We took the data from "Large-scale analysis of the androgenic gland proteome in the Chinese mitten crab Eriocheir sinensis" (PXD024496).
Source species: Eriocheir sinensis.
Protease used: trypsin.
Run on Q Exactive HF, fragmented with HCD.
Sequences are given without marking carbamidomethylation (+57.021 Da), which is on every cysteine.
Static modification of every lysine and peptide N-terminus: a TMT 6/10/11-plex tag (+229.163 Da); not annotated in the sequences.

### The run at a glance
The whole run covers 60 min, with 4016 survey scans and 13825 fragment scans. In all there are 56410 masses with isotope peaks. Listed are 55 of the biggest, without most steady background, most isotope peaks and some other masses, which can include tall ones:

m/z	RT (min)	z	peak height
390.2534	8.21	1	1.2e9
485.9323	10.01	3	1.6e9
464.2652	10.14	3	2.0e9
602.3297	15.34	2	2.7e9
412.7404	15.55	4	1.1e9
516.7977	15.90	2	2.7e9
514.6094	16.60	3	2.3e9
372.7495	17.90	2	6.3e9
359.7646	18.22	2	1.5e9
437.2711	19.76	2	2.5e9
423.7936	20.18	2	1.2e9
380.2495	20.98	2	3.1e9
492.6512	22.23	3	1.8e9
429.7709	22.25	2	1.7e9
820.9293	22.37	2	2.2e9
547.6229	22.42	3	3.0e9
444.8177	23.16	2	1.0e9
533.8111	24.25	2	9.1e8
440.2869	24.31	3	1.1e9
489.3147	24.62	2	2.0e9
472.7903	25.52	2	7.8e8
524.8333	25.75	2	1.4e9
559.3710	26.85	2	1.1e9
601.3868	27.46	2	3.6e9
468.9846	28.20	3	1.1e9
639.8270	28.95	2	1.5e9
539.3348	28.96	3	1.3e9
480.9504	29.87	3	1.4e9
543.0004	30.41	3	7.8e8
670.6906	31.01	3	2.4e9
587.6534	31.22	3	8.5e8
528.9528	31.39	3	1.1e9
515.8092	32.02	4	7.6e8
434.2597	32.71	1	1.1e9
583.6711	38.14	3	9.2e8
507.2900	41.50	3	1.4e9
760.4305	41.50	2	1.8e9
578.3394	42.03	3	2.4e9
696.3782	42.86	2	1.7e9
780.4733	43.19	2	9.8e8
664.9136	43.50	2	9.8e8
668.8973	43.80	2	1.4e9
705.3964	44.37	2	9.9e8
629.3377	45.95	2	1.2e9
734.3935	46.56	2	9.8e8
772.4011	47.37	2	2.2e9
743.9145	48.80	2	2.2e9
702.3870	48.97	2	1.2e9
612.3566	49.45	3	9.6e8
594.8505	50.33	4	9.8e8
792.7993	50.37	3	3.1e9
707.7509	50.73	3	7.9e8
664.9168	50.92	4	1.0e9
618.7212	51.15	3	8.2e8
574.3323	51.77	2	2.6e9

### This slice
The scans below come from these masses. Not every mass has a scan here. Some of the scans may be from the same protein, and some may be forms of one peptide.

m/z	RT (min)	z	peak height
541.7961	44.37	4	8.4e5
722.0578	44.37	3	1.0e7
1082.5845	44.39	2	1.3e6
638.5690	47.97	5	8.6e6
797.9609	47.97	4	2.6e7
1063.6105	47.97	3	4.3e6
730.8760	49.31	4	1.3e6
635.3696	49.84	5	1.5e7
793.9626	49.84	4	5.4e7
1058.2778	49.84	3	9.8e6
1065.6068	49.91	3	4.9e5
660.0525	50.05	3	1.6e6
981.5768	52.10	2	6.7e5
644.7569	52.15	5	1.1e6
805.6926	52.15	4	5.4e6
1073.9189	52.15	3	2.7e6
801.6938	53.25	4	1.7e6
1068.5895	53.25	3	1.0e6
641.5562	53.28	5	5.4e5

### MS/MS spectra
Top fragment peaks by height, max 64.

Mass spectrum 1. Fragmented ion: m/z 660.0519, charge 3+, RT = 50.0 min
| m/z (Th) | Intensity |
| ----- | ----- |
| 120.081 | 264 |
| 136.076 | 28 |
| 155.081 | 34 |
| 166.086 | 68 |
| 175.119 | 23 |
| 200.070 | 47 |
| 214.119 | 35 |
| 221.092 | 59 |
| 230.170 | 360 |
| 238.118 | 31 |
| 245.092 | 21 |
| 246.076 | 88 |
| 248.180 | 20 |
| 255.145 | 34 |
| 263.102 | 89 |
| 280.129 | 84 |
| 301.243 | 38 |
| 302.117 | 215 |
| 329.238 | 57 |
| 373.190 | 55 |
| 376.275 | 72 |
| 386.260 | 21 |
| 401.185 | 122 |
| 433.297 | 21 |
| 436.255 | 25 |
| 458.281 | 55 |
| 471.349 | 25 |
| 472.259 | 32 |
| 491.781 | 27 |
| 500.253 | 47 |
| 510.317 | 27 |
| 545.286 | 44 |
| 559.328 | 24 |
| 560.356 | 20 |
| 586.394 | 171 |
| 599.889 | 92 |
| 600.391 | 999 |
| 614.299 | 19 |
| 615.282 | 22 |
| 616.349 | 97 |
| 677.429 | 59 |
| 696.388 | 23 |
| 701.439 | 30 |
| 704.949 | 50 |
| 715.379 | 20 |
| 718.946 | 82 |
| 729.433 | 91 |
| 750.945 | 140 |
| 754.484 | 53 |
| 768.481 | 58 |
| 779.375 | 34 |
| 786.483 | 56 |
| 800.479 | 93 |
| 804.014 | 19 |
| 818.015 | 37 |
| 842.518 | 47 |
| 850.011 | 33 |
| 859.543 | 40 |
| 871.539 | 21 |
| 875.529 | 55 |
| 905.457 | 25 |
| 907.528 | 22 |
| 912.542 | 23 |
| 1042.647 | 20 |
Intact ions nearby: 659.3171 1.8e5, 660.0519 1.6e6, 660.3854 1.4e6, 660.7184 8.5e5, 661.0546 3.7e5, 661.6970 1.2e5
Sequences that fit:
- VETGILKPGM(ox)VVNF - 0.99
Protein: Elongation factor 1-alpha (A0A2D1N515, Eriocheir sinensis)
Peak assignments:
y1 166.09
y2 280.13
y7 779.38
b1 329.24
b2 458.28
b3 559.33
b4 616.35
b5 729.43
b6 842.52
b7++ 600.39
b9++ 677.43
b10++ 750.95
b11++ 800.48
b12++ 850.01
y2-NH3 263.10
y7-CH4SO 715.38
a1 301.24
a5 701.44
int. PG 155.08
int. VN 214.12
int. PGM(ox) 302.12
int. PGM(ox)V 401.19
int. LK 471.35
int. PGM(ox)VV 500.25
int. PGM(ox)VVN 614.30
imm F 120.08
whole tag 230.17

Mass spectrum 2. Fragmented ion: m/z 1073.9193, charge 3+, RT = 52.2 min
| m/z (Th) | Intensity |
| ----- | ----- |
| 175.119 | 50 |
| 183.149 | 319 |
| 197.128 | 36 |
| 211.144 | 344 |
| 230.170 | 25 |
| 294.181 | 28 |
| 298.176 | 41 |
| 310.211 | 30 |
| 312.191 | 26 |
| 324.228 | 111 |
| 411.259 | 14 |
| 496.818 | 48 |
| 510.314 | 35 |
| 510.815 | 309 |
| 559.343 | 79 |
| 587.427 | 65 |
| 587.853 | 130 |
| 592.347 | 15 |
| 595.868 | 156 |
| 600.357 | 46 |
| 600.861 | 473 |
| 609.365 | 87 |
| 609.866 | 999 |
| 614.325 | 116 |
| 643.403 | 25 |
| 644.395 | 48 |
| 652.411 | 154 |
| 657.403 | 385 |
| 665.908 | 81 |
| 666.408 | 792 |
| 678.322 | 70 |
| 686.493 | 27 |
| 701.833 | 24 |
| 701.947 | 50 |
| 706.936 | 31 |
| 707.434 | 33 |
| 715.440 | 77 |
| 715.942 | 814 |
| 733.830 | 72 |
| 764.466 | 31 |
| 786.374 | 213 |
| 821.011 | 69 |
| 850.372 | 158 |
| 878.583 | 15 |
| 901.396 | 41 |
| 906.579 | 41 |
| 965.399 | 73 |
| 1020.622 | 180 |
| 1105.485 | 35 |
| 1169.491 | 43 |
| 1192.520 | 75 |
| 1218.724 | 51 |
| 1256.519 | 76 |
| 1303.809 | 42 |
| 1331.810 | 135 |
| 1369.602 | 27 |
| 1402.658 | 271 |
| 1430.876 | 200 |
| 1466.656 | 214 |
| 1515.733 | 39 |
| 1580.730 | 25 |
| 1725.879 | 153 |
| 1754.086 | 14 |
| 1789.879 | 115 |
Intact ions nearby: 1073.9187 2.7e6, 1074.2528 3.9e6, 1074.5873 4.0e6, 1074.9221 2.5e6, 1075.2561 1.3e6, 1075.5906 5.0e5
Sequences that fit:
- KVGYNPTIVPILPISGFN(deam)GDNM(ox)LER - 0.99
Protein: Elongation factor 1-alpha (A0A2D1N515, Eriocheir sinensis)
Peak assignments:
y1 175.12
y5 678.32
y7 850.37
y8 965.40
y10 1169.49
y11 1256.52
y12 1369.60
y13 1466.66
y13++ 733.83
y16 1789.88
b1 587.43
b2 686.49
b4 906.58
b5 1020.62
b5++ 510.82
b6++ 559.34
b7 1218.72
b7++ 609.87
b8 1331.81
b8++ 666.41
b9 1430.88
b9++ 715.94
b10++ 764.47
b11++ 821.01
b12 1754.09
y5-CH4SO 614.33
y7-CH4SO 786.37
y8-CH4SO 901.40
y10-CH4SO 1105.49
y11-CH4SO 1192.52
y13-CH4SO 1402.66
y13-CH4SO++ 701.83
y14-CH4SO 1515.73
y16-CH4SO 1725.88
b7-H2O++ 600.86
b8-H2O++ 657.40
b9-H2O++ 706.94
b9-NH3++ 707.43
a4 878.58
a8 1303.81
int. PI-CO 183.15
int. VP 197.13
int. PI 211.14
int. PTI-H2O 294.18
int. PIS 298.18
int. IVP 310.21
int. PTI 312.19
int. PIL 324.23
int. PTIV 411.26
whole tag 230.17

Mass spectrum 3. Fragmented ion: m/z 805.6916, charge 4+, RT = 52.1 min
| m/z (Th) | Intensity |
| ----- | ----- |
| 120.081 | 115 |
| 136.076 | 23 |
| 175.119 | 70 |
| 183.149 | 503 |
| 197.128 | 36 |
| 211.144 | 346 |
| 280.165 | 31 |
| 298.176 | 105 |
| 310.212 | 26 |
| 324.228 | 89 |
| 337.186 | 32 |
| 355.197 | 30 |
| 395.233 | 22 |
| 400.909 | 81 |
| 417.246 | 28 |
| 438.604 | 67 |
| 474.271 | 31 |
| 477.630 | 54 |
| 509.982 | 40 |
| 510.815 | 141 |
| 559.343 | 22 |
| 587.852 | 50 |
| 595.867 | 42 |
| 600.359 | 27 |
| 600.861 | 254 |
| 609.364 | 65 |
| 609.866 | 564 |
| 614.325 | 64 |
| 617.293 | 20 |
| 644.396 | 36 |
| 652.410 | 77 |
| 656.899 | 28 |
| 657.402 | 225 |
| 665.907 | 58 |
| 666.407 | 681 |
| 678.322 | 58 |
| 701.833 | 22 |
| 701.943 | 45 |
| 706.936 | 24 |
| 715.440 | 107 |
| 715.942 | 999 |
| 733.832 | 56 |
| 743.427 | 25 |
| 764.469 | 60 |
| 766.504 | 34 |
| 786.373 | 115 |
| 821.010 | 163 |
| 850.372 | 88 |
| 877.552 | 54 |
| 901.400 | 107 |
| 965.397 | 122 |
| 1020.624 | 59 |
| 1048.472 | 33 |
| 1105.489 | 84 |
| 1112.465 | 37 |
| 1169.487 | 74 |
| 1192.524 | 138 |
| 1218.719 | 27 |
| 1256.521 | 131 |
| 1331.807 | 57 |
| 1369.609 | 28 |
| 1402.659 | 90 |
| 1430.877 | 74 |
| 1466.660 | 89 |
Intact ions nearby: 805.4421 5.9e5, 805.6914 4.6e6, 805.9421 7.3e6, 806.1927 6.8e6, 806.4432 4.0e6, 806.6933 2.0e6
Same neutral mass as scan 2, in a different charge state and at about the same time. Recurring here: that scan's y5, y7, y8, y10, y11, y12, y13 and y13++.
Sequences that fit:
- KVGYNPTIVPILPISGFN(deam)GDNM(ox)LER - 0.99
Protein: Elongation factor 1-alpha (A0A2D1N515, Eriocheir sinensis)
Peak assignments:
y1 175.12
y3 417.25
y5 678.32
y7 850.37
y8 965.40
y9 1112.47
y10 1169.49
y11 1256.52
y12 1369.61
y13 1466.66
y13++ 733.83
b5 1020.62
b5++ 510.82
b6++ 559.34
b7 1218.72
b7++ 609.87
b8 1331.81
b8++ 666.41
b9 1430.88
b9++ 715.94
b10++ 764.47
b11++ 821.01
b12++ 877.55
y5-CH4SO 614.33
y7-CH4SO 786.37
y8-CH4SO 901.40
y9-CH4SO 1048.47
y10-CH4SO 1105.49
y11-CH4SO 1192.52
y13-CH4SO 1402.66
y13-CH4SO++ 701.83
b7-H2O++ 600.86
b8-H2O++ 657.40
b9-H2O++ 706.94
int. PI-CO 183.15
int. VP 197.13
int. PI 211.14
int. PIS-H2O 280.17
int. PIS 298.18
int. IVP 310.21
int. PIL 324.23
int. PISG 355.20
int. PISGFN(deam) 617.29
imm F 120.08
imm Y 136.08

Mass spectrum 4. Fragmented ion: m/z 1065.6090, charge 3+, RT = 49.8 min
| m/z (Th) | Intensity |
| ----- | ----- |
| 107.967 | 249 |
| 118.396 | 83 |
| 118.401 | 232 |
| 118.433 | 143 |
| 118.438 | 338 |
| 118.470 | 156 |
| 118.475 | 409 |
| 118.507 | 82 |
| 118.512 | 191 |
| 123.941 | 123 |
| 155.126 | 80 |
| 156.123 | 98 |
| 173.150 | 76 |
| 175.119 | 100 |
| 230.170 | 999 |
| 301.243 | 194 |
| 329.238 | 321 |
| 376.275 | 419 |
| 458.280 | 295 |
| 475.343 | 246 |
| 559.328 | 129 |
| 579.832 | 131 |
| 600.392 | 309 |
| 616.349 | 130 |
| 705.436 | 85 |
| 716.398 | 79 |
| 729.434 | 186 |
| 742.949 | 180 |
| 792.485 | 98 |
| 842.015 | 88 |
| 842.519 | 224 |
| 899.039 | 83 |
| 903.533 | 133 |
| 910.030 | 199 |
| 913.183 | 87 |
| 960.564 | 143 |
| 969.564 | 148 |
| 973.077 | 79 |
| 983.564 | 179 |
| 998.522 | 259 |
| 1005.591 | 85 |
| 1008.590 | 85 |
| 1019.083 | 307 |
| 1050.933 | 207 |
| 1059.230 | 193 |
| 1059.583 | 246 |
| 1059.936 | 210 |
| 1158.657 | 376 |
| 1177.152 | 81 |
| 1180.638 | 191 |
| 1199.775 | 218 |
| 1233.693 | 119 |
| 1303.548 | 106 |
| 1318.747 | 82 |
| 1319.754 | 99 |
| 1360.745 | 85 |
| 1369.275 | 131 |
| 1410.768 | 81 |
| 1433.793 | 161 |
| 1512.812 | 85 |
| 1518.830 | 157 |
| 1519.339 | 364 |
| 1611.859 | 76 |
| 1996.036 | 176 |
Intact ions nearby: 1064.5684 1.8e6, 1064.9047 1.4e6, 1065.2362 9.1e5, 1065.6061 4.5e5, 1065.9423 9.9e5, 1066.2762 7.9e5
Sequences that fit: not identified

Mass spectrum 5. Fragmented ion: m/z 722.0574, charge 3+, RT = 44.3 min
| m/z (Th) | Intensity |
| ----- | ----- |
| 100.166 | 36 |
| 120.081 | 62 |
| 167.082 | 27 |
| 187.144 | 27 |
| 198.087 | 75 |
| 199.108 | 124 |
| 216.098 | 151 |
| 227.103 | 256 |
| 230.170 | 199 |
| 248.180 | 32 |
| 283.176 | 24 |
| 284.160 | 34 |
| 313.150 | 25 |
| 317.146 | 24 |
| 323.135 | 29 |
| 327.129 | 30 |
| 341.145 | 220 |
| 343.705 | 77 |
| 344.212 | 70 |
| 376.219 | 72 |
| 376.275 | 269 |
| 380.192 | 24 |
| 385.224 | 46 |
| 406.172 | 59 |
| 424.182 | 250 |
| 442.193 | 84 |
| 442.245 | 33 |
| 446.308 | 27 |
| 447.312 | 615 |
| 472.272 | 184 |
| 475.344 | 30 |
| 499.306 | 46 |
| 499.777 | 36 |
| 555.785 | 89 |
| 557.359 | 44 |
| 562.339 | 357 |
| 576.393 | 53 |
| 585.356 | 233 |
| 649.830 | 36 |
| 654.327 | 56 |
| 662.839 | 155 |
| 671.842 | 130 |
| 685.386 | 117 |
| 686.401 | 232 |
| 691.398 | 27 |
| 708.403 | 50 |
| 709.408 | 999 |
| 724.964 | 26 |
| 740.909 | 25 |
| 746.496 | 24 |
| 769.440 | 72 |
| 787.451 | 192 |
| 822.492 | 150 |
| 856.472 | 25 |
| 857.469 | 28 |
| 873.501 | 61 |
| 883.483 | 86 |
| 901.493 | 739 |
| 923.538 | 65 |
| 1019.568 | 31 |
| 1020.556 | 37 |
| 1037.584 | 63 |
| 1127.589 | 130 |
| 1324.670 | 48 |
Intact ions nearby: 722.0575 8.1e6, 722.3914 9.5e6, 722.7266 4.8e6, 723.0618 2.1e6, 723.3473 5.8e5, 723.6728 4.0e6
Sequences that fit:
- NQLTTNPENTIFDAK - 0.99
Protein: Heat shock protein 70 cognate 3 (HSC70-3, A0A158SHM1, Eriocheir sinensis)
Peak assignments:
y1 376.28
y2 447.31
y3 562.34
y4 709.41
y5 822.49
y6 923.54
y7 1037.58
b1 344.21
b2 472.27
b3 585.36
b4 686.40
b5 787.45
b6 901.49
b8 1127.59
y4-H2O 691.40
y7-H2O 1019.57
y7-NH3 1020.56
b5-H2O 769.44
b6-H2O 883.48
b10-H2O 1324.67
a3 557.36
a6 873.50
int. TN-H2O 198.09
int. PE-CO 199.11
int. TN 216.10
int. PE 227.10
int. TNP 313.15
int. TTN 317.15
int. NPE-H2O 323.14
int. NPE 341.15
int. TNPE 442.19
imm F 120.08
whole tag 230.17

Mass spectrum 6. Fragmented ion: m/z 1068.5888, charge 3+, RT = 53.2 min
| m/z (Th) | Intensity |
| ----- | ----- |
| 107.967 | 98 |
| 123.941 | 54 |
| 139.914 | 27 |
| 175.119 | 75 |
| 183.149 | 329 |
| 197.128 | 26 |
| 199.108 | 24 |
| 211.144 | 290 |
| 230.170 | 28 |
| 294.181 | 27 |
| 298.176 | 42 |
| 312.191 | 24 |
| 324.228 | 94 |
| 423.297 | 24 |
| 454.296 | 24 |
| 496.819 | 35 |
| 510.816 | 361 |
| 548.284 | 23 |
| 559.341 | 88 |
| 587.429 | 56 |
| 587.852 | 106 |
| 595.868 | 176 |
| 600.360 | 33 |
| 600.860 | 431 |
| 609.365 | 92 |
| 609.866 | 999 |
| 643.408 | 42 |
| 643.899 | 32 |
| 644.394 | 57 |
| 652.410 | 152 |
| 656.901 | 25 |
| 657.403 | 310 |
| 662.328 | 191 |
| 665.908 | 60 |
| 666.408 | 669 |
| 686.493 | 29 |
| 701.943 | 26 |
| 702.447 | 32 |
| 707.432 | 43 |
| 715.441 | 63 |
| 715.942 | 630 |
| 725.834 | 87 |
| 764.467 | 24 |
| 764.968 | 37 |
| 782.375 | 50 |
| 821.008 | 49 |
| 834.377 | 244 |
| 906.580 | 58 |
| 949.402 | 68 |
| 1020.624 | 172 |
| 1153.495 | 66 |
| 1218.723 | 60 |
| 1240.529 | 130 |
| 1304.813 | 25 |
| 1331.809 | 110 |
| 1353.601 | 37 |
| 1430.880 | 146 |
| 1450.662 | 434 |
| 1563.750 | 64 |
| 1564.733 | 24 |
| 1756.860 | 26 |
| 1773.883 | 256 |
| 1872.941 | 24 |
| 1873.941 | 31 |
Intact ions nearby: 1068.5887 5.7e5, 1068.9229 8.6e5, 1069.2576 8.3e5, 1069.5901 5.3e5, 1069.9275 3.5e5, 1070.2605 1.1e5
Relative to scan 2, the neutral mass is about 15.99 Da lighter. The peaks in common include scan 2's b7++, b8, b8++, b9, b9++, b10++, b11++ and y1. Moved by the same mass: that scan's y5 to 662.33, y7 to 834.38, y8 to 949.40, y10 to 1153.50, y11 to 1240.53.
Sequences that fit:
- KVGYNPTIVPILPISGFN(deam)GDNMLER - 0.99
Protein: Elongation factor 1-alpha (A0A2D1N515, Eriocheir sinensis)
Peak assignments:
y1 175.12
y4 548.28
y5 662.33
y7 834.38
y8 949.40
y10 1153.50
y11 1240.53
y12 1353.60
y13 1450.66
y13++ 725.83
y14 1563.75
y14++ 782.38
y16 1773.88
y17 1872.94
b1 587.43
b2 686.49
b4 906.58
b5 1020.62
b5++ 510.82
b6++ 559.34
b7 1218.72
b7++ 609.87
b8 1331.81
b8++ 666.41
b9 1430.88
b9++ 715.94
b10++ 764.47
b11++ 821.01
y16-NH3 1756.86
b7-H2O++ 600.86
b8-H2O++ 657.40
b9-NH3++ 707.43
int. PI-CO 183.15
int. VP 197.13
int. PT 199.11
int. PI 211.14
int. PTI-H2O 294.18
int. PIS 298.18
int. PTI 312.19
int. PIL 324.23
int. IVPI 423.30
whole tag 230.17
b10++ iso1 764.97
y17 iso1 1873.94

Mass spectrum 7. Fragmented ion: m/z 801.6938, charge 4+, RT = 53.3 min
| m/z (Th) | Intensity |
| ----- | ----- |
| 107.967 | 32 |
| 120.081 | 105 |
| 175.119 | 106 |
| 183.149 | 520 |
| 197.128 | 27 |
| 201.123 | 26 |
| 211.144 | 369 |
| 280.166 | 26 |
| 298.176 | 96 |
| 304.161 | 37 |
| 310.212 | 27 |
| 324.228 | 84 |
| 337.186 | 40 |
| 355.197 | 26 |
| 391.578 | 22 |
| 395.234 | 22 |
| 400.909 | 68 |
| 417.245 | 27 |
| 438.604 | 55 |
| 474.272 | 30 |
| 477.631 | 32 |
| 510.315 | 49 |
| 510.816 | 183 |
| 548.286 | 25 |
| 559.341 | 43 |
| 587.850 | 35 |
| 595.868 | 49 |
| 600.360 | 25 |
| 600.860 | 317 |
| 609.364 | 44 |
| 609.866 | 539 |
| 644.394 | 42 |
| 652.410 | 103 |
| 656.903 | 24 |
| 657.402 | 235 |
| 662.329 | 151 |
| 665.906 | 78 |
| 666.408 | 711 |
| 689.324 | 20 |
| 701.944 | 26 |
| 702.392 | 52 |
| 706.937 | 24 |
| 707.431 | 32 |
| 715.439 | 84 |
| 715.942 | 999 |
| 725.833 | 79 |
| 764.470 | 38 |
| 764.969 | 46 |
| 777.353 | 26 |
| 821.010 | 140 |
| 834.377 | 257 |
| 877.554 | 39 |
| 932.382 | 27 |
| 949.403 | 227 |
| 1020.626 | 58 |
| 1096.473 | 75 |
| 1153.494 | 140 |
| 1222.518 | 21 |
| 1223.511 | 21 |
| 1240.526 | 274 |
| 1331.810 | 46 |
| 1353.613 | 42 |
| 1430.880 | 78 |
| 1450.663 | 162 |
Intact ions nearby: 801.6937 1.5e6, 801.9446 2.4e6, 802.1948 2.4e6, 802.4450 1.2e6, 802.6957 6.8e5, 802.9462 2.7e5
The same neutral mass as scan 6, in a different charge state and at about the same time. Shared peaks include that scan's y5, y7, y8, y10, y11, y12, y13 and y13++.
Sequences that fit:
- KVGYNPTIVPILPISGFN(deam)GDNMLER - 0.99
Protein: Elongation factor 1-alpha (A0A2D1N515, Eriocheir sinensis)
Peak assignments:
y1 175.12
y2 304.16
y3 417.25
y4 548.29
y5 662.33
y6 777.35
y7 834.38
y8 949.40
y9 1096.47
y10 1153.49
y11 1240.53
y12 1353.61
y13 1450.66
y13++ 725.83
b5 1020.63
b5++ 510.82
b6++ 559.34
b7++ 609.87
b8 1331.81
b8++ 666.41
b9 1430.88
b9++ 715.94
b10++ 764.47
b11++ 821.01
b12++ 877.55
y8-NH3 932.38
y11-H2O 1222.52
b7-H2O++ 600.86
b8-H2O++ 657.40
b9-H2O++ 706.94
b9-NH3++ 707.43
int. PI-CO 183.15
int. VP 197.13
int. IS 201.12
int. PI 211.14
int. PIS-H2O 280.17
int. PIS 298.18
int. IVP 310.21
int. PIL 324.23
int. PISG 355.20
imm F 120.08
b10++ iso1 764.97
y11-H2O iso1 1223.51

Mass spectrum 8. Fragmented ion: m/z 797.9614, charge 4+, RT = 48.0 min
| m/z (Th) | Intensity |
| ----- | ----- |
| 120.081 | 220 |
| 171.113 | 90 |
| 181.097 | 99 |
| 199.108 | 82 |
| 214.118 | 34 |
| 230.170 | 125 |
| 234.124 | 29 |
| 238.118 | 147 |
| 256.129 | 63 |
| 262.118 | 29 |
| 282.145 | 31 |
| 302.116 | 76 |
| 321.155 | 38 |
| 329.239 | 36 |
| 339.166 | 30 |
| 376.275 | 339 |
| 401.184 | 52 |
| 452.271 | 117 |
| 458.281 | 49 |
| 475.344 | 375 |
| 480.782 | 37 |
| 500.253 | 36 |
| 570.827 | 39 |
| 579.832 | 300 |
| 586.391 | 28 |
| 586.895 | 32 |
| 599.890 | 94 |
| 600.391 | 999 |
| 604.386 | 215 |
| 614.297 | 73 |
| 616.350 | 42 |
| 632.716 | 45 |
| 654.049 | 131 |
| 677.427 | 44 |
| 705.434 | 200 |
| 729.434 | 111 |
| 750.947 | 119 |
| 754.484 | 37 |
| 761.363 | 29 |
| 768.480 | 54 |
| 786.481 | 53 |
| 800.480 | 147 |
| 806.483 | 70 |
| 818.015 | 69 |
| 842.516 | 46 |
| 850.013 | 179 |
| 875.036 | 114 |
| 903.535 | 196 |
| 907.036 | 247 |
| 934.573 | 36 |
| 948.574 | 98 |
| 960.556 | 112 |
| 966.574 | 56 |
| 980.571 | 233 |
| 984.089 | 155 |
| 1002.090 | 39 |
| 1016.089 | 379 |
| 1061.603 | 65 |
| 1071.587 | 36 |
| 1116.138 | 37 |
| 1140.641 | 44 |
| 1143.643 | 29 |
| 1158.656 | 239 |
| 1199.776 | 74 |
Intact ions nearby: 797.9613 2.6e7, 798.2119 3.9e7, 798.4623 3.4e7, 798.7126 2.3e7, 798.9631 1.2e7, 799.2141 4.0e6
Relative to scan 1, this peptide measures about 1210.68 Da heavier. The peaks in common include scan 1's b4, b5, b6, b7++, b9++, b10++, b11++ and b12++.
Sequences that fit:
- VETGILKPGM(ox)VVNFAPTGPTTEVK - 0.98
Protein: Elongation factor 1-alpha (A0A2D1N515, Eriocheir sinensis)
Peak assignments:
y1 376.28
y2 475.34
y3 604.39
y4 705.43
y5 806.48
y6 903.54
y6++ 452.27
y7 960.56
y7++ 480.78
y8 1061.60
y9 1158.66
y9++ 579.83
b1 329.24
b2 458.28
b4 616.35
b5 729.43
b6 842.52
b7 1199.78
b7++ 600.39
b9++ 677.43
b10++ 750.95
b11++ 800.48
b12++ 850.01
b13++ 907.04
b14++ 980.57
b15++ 1016.09
b18++ 1143.64
y9-H2O 1140.64
y9-H2O++ 570.83
int. GI 171.11
int. PT-H2O 181.10
int. PT 199.11
int. VN 214.12
int. NF-CO 234.12
int. PTG-H2O 238.12
int. PTG 256.13
int. NF 262.12
int. PGM(ox) 302.12
int. PGM(ox)V 401.18
int. PGM(ox)VV 500.25
int. PGM(ox)VVN 614.30
imm F 120.08
whole tag 230.17

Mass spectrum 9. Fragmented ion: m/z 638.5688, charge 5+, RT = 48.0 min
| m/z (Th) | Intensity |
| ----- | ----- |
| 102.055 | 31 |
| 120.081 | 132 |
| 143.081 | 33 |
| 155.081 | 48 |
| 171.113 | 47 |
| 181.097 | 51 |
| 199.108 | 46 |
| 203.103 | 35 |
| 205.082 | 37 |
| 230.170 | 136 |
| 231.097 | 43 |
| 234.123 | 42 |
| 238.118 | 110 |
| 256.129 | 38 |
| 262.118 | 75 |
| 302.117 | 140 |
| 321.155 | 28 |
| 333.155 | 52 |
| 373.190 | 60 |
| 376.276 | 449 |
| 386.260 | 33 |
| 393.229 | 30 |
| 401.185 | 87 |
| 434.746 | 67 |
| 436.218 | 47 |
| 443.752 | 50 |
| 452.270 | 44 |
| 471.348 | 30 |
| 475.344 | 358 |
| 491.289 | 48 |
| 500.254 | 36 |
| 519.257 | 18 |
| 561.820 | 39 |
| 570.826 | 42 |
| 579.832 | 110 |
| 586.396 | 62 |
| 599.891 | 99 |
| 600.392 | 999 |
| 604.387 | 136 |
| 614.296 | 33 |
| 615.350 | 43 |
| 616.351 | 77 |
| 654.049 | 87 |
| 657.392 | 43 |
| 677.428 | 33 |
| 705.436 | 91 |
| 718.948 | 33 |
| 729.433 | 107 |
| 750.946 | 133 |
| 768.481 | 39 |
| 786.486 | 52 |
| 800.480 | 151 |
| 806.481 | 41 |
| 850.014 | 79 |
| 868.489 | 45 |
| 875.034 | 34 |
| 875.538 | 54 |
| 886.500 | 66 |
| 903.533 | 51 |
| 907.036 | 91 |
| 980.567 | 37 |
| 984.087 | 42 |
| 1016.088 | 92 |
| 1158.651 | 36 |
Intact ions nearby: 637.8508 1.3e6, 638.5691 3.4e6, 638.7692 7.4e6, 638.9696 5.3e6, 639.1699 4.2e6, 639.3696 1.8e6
The same neutral mass as scan 8, at another charge and at about the same time. Shared peaks include scan 8's y2, y3, y4, y5, y6, y6++, y9 and y9++.
Sequences that fit:
- VETGILKPGM(ox)VVNFAPTGPTTEVK - 0.98
Protein: Elongation factor 1-alpha (A0A2D1N515, Eriocheir sinensis)
Peak assignments:
y1 376.28
y2 475.34
y3 604.39
y4 705.44
y5 806.48
y6 903.53
y6++ 452.27
y9 1158.65
y9++ 579.83
y10++ 615.35
b4 616.35
b5 729.43
b7++ 600.39
b9++ 677.43
b10++ 750.95
b11++ 800.48
b12++ 850.01
b13++ 907.04
b14++ 980.57
b15++ 1016.09
y6-NH3 886.50
y6-NH3++ 443.75
y9-H2O++ 570.83
int. PG 155.08
int. GI 171.11
int. PT-H2O 181.10
int. PT 199.11
int. TT 203.10
int. ET 231.10
int. NF-CO 234.12
int. PTG-H2O 238.12
int. PTG 256.13
int. NF 262.12
int. PGM(ox) 302.12
int. NFA 333.16
int. PGM(ox)V 401.19
int. LK 471.35
int. PGM(ox)VV 500.25
int. PGM(ox)VVN 614.30
imm E 102.06
imm F 120.08
whole tag 230.17

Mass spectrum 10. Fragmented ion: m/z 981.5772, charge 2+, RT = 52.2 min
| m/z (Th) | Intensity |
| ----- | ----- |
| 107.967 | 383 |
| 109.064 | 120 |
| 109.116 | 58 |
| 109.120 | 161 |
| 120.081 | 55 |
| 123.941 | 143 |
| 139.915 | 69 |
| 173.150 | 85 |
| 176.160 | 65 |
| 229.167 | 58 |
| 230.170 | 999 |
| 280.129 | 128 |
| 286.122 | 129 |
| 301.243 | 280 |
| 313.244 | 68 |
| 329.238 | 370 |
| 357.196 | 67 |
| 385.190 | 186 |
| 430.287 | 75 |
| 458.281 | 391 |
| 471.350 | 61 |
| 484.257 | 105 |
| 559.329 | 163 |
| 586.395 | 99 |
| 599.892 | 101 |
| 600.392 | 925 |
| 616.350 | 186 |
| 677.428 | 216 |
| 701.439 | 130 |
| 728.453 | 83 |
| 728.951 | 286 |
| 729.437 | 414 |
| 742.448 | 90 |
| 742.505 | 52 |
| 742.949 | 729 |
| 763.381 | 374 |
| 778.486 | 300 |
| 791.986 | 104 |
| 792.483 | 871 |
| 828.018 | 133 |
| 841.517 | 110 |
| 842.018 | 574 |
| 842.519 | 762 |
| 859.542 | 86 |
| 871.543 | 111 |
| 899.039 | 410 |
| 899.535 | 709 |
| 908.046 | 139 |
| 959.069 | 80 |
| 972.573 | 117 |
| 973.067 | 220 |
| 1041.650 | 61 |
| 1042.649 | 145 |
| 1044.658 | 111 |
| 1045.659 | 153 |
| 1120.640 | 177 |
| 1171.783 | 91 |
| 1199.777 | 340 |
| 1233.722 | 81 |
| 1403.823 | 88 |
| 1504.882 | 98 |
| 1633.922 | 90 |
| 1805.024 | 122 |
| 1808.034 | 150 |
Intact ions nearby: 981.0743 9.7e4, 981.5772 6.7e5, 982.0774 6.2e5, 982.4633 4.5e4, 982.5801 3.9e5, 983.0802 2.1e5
Against scan 1, the neutral mass is about 15.99 Da lighter. Recurring here: scan 1's b2, b3, b4, b5, b6, b7++, b9++ and y2. Moved by the same mass, divided by the ion's charge: scan 1's b10++ to 742.95, b11++ to 792.48, b12++ to 842.02, y7 to 763.38.
Sequences that fit:
- VETGILKPGMVVNF - 0.99
Protein: Elongation factor 1-alpha (A0A2D1N515, Eriocheir sinensis)
Peak assignments:
y2 280.13
y7 763.38
y8 1120.64
y9 1233.72
y11 1403.82
y12 1504.88
y13 1633.92
b1 329.24
b2 458.28
b3 559.33
b4 616.35
b5 729.44
b6 842.52
b7 1199.78
b7++ 600.39
b9++ 677.43
b10++ 742.95
b11++ 792.48
b12++ 842.02
b13++ 899.04
a1 301.24
a2 430.29
a5 701.44
a7 1171.78
p-H2O++ 972.57
p-NH3++ 973.07
int. PGM 286.12
int. PGMV 385.19
int. LK 471.35
int. PGMVV 484.26
imm F 120.08
whole tag 230.17
b13++ iso1 899.54

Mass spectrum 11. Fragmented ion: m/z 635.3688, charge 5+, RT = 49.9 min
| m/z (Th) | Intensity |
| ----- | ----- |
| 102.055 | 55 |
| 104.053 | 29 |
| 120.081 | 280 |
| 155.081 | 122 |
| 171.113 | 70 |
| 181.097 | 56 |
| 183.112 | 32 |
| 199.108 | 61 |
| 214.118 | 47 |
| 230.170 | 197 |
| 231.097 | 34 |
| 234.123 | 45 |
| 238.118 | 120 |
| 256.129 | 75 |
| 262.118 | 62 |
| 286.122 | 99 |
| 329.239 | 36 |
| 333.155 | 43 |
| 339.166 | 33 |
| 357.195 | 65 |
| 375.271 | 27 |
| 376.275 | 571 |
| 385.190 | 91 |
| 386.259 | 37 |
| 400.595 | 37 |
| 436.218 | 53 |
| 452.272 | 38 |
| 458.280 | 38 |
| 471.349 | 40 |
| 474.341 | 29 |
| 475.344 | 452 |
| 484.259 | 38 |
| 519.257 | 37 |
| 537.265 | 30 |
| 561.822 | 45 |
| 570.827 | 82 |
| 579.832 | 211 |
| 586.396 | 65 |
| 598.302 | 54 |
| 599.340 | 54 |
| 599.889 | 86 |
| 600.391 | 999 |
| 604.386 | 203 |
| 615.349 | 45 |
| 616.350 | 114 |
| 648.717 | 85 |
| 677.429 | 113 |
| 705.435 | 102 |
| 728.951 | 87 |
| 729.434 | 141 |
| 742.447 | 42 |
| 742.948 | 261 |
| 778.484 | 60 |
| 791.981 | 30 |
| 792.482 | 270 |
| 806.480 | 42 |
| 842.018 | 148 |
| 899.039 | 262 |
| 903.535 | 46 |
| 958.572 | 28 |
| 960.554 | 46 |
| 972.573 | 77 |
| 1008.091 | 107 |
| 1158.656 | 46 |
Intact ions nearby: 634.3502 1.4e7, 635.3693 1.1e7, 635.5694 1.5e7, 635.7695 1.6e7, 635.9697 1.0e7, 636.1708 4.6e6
Relative to scan 9, this peptide measures about 16.00 Da lighter. Shared peaks include scan 9's y3, y4, y5, y6, y6++, y9, y9++ and y10++. Shifted by that mass, divided by the ion's charge: that scan's b10++ to 742.95, b11++ to 792.48, b12++ to 842.02, b13++ to 899.04, b14++ to 972.57.
Sequences that fit:
- VETGILKPGMVVNFAPTGPTTEVK - 0.99
Protein: Elongation factor 1-alpha (A0A2D1N515, Eriocheir sinensis)
Peak assignments:
y1 376.28
y2 475.34
y3 604.39
y4 705.44
y5 806.48
y6 903.54
y6++ 452.27
y7 960.55
y9 1158.66
y9++ 579.83
y10++ 615.35
b1 329.24
b2 458.28
b4 616.35
b5 729.43
b7++ 600.39
b9++ 677.43
b10++ 742.95
b11++ 792.48
b12++ 842.02
b13++ 899.04
b14++ 972.57
b15++ 1008.09
y9-H2O++ 570.83
int. PG 155.08
int. GI 171.11
int. PT-H2O 181.10
int. PT 199.11
int. VN 214.12
int. ET 231.10
int. NF-CO 234.12
int. PTG-H2O 238.12
int. PTG 256.13
int. NF 262.12
int. PGM 286.12
int. NFA 333.16
int. PGMV 385.19
int. LK 471.35
int. PGMVV 484.26
int. PGMVVN 598.30
imm E 102.06
imm M 104.05
imm F 120.08
whole tag 230.17

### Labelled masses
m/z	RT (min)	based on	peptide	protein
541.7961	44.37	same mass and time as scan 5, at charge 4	NQLTTNPENTIFDAK	HSC70-3
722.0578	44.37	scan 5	NQLTTNPENTIFDAK	HSC70-3
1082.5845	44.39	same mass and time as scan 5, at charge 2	NQLTTNPENTIFDAK	HSC70-3
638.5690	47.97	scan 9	VETGILKPGM(ox)VVNFAPTGPTTEVK	Elongation factor 1-alpha (A0A2D1N515)
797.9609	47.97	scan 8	VETGILKPGM(ox)VVNFAPTGPTTEVK	Elongation factor 1-alpha (A0A2D1N515)
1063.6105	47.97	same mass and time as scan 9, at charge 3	VETGILKPGM(ox)VVNFAPTGPTTEVK	Elongation factor 1-alpha (A0A2D1N515)
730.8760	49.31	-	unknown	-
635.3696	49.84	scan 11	VETGILKPGMVVNFAPTGPTTEVK	Elongation factor 1-alpha (A0A2D1N515)
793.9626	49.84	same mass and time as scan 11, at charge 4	VETGILKPGMVVNFAPTGPTTEVK	Elongation factor 1-alpha (A0A2D1N515)
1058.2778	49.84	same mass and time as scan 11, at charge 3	VETGILKPGMVVNFAPTGPTTEVK	Elongation factor 1-alpha (A0A2D1N515)
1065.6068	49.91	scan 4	unknown	-
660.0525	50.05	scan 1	VETGILKPGM(ox)VVNF	Elongation factor 1-alpha (A0A2D1N515)
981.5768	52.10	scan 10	VETGILKPGMVVNF	Elongation factor 1-alpha (A0A2D1N515)
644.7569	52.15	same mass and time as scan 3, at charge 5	KVGYNPTIVPILPISGFN(deam)GDNM(ox)LER	Elongation factor 1-alpha (A0A2D1N515)
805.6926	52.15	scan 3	KVGYNPTIVPILPISGFN(deam)GDNM(ox)LER	Elongation factor 1-alpha (A0A2D1N515)
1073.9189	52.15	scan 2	KVGYNPTIVPILPISGFN(deam)GDNM(ox)LER	Elongation factor 1-alpha (A0A2D1N515)
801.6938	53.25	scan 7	KVGYNPTIVPILPISGFN(deam)GDNMLER	Elongation factor 1-alpha (A0A2D1N515)
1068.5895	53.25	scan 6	KVGYNPTIVPILPISGFN(deam)GDNMLER	Elongation factor 1-alpha (A0A2D1N515)
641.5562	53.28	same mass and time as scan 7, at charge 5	KVGYNPTIVPILPISGFN(deam)GDNMLER	Elongation factor 1-alpha (A0A2D1N515)

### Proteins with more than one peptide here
- Scans 1, 2, 3, 6, 7, 8, 9, 10 and 11: 3 peptides of Elongation factor 1-alpha (A0A2D1N515, Eriocheir sinensis). These scans cover residues 180-204 and 267-290 of its 461 residues.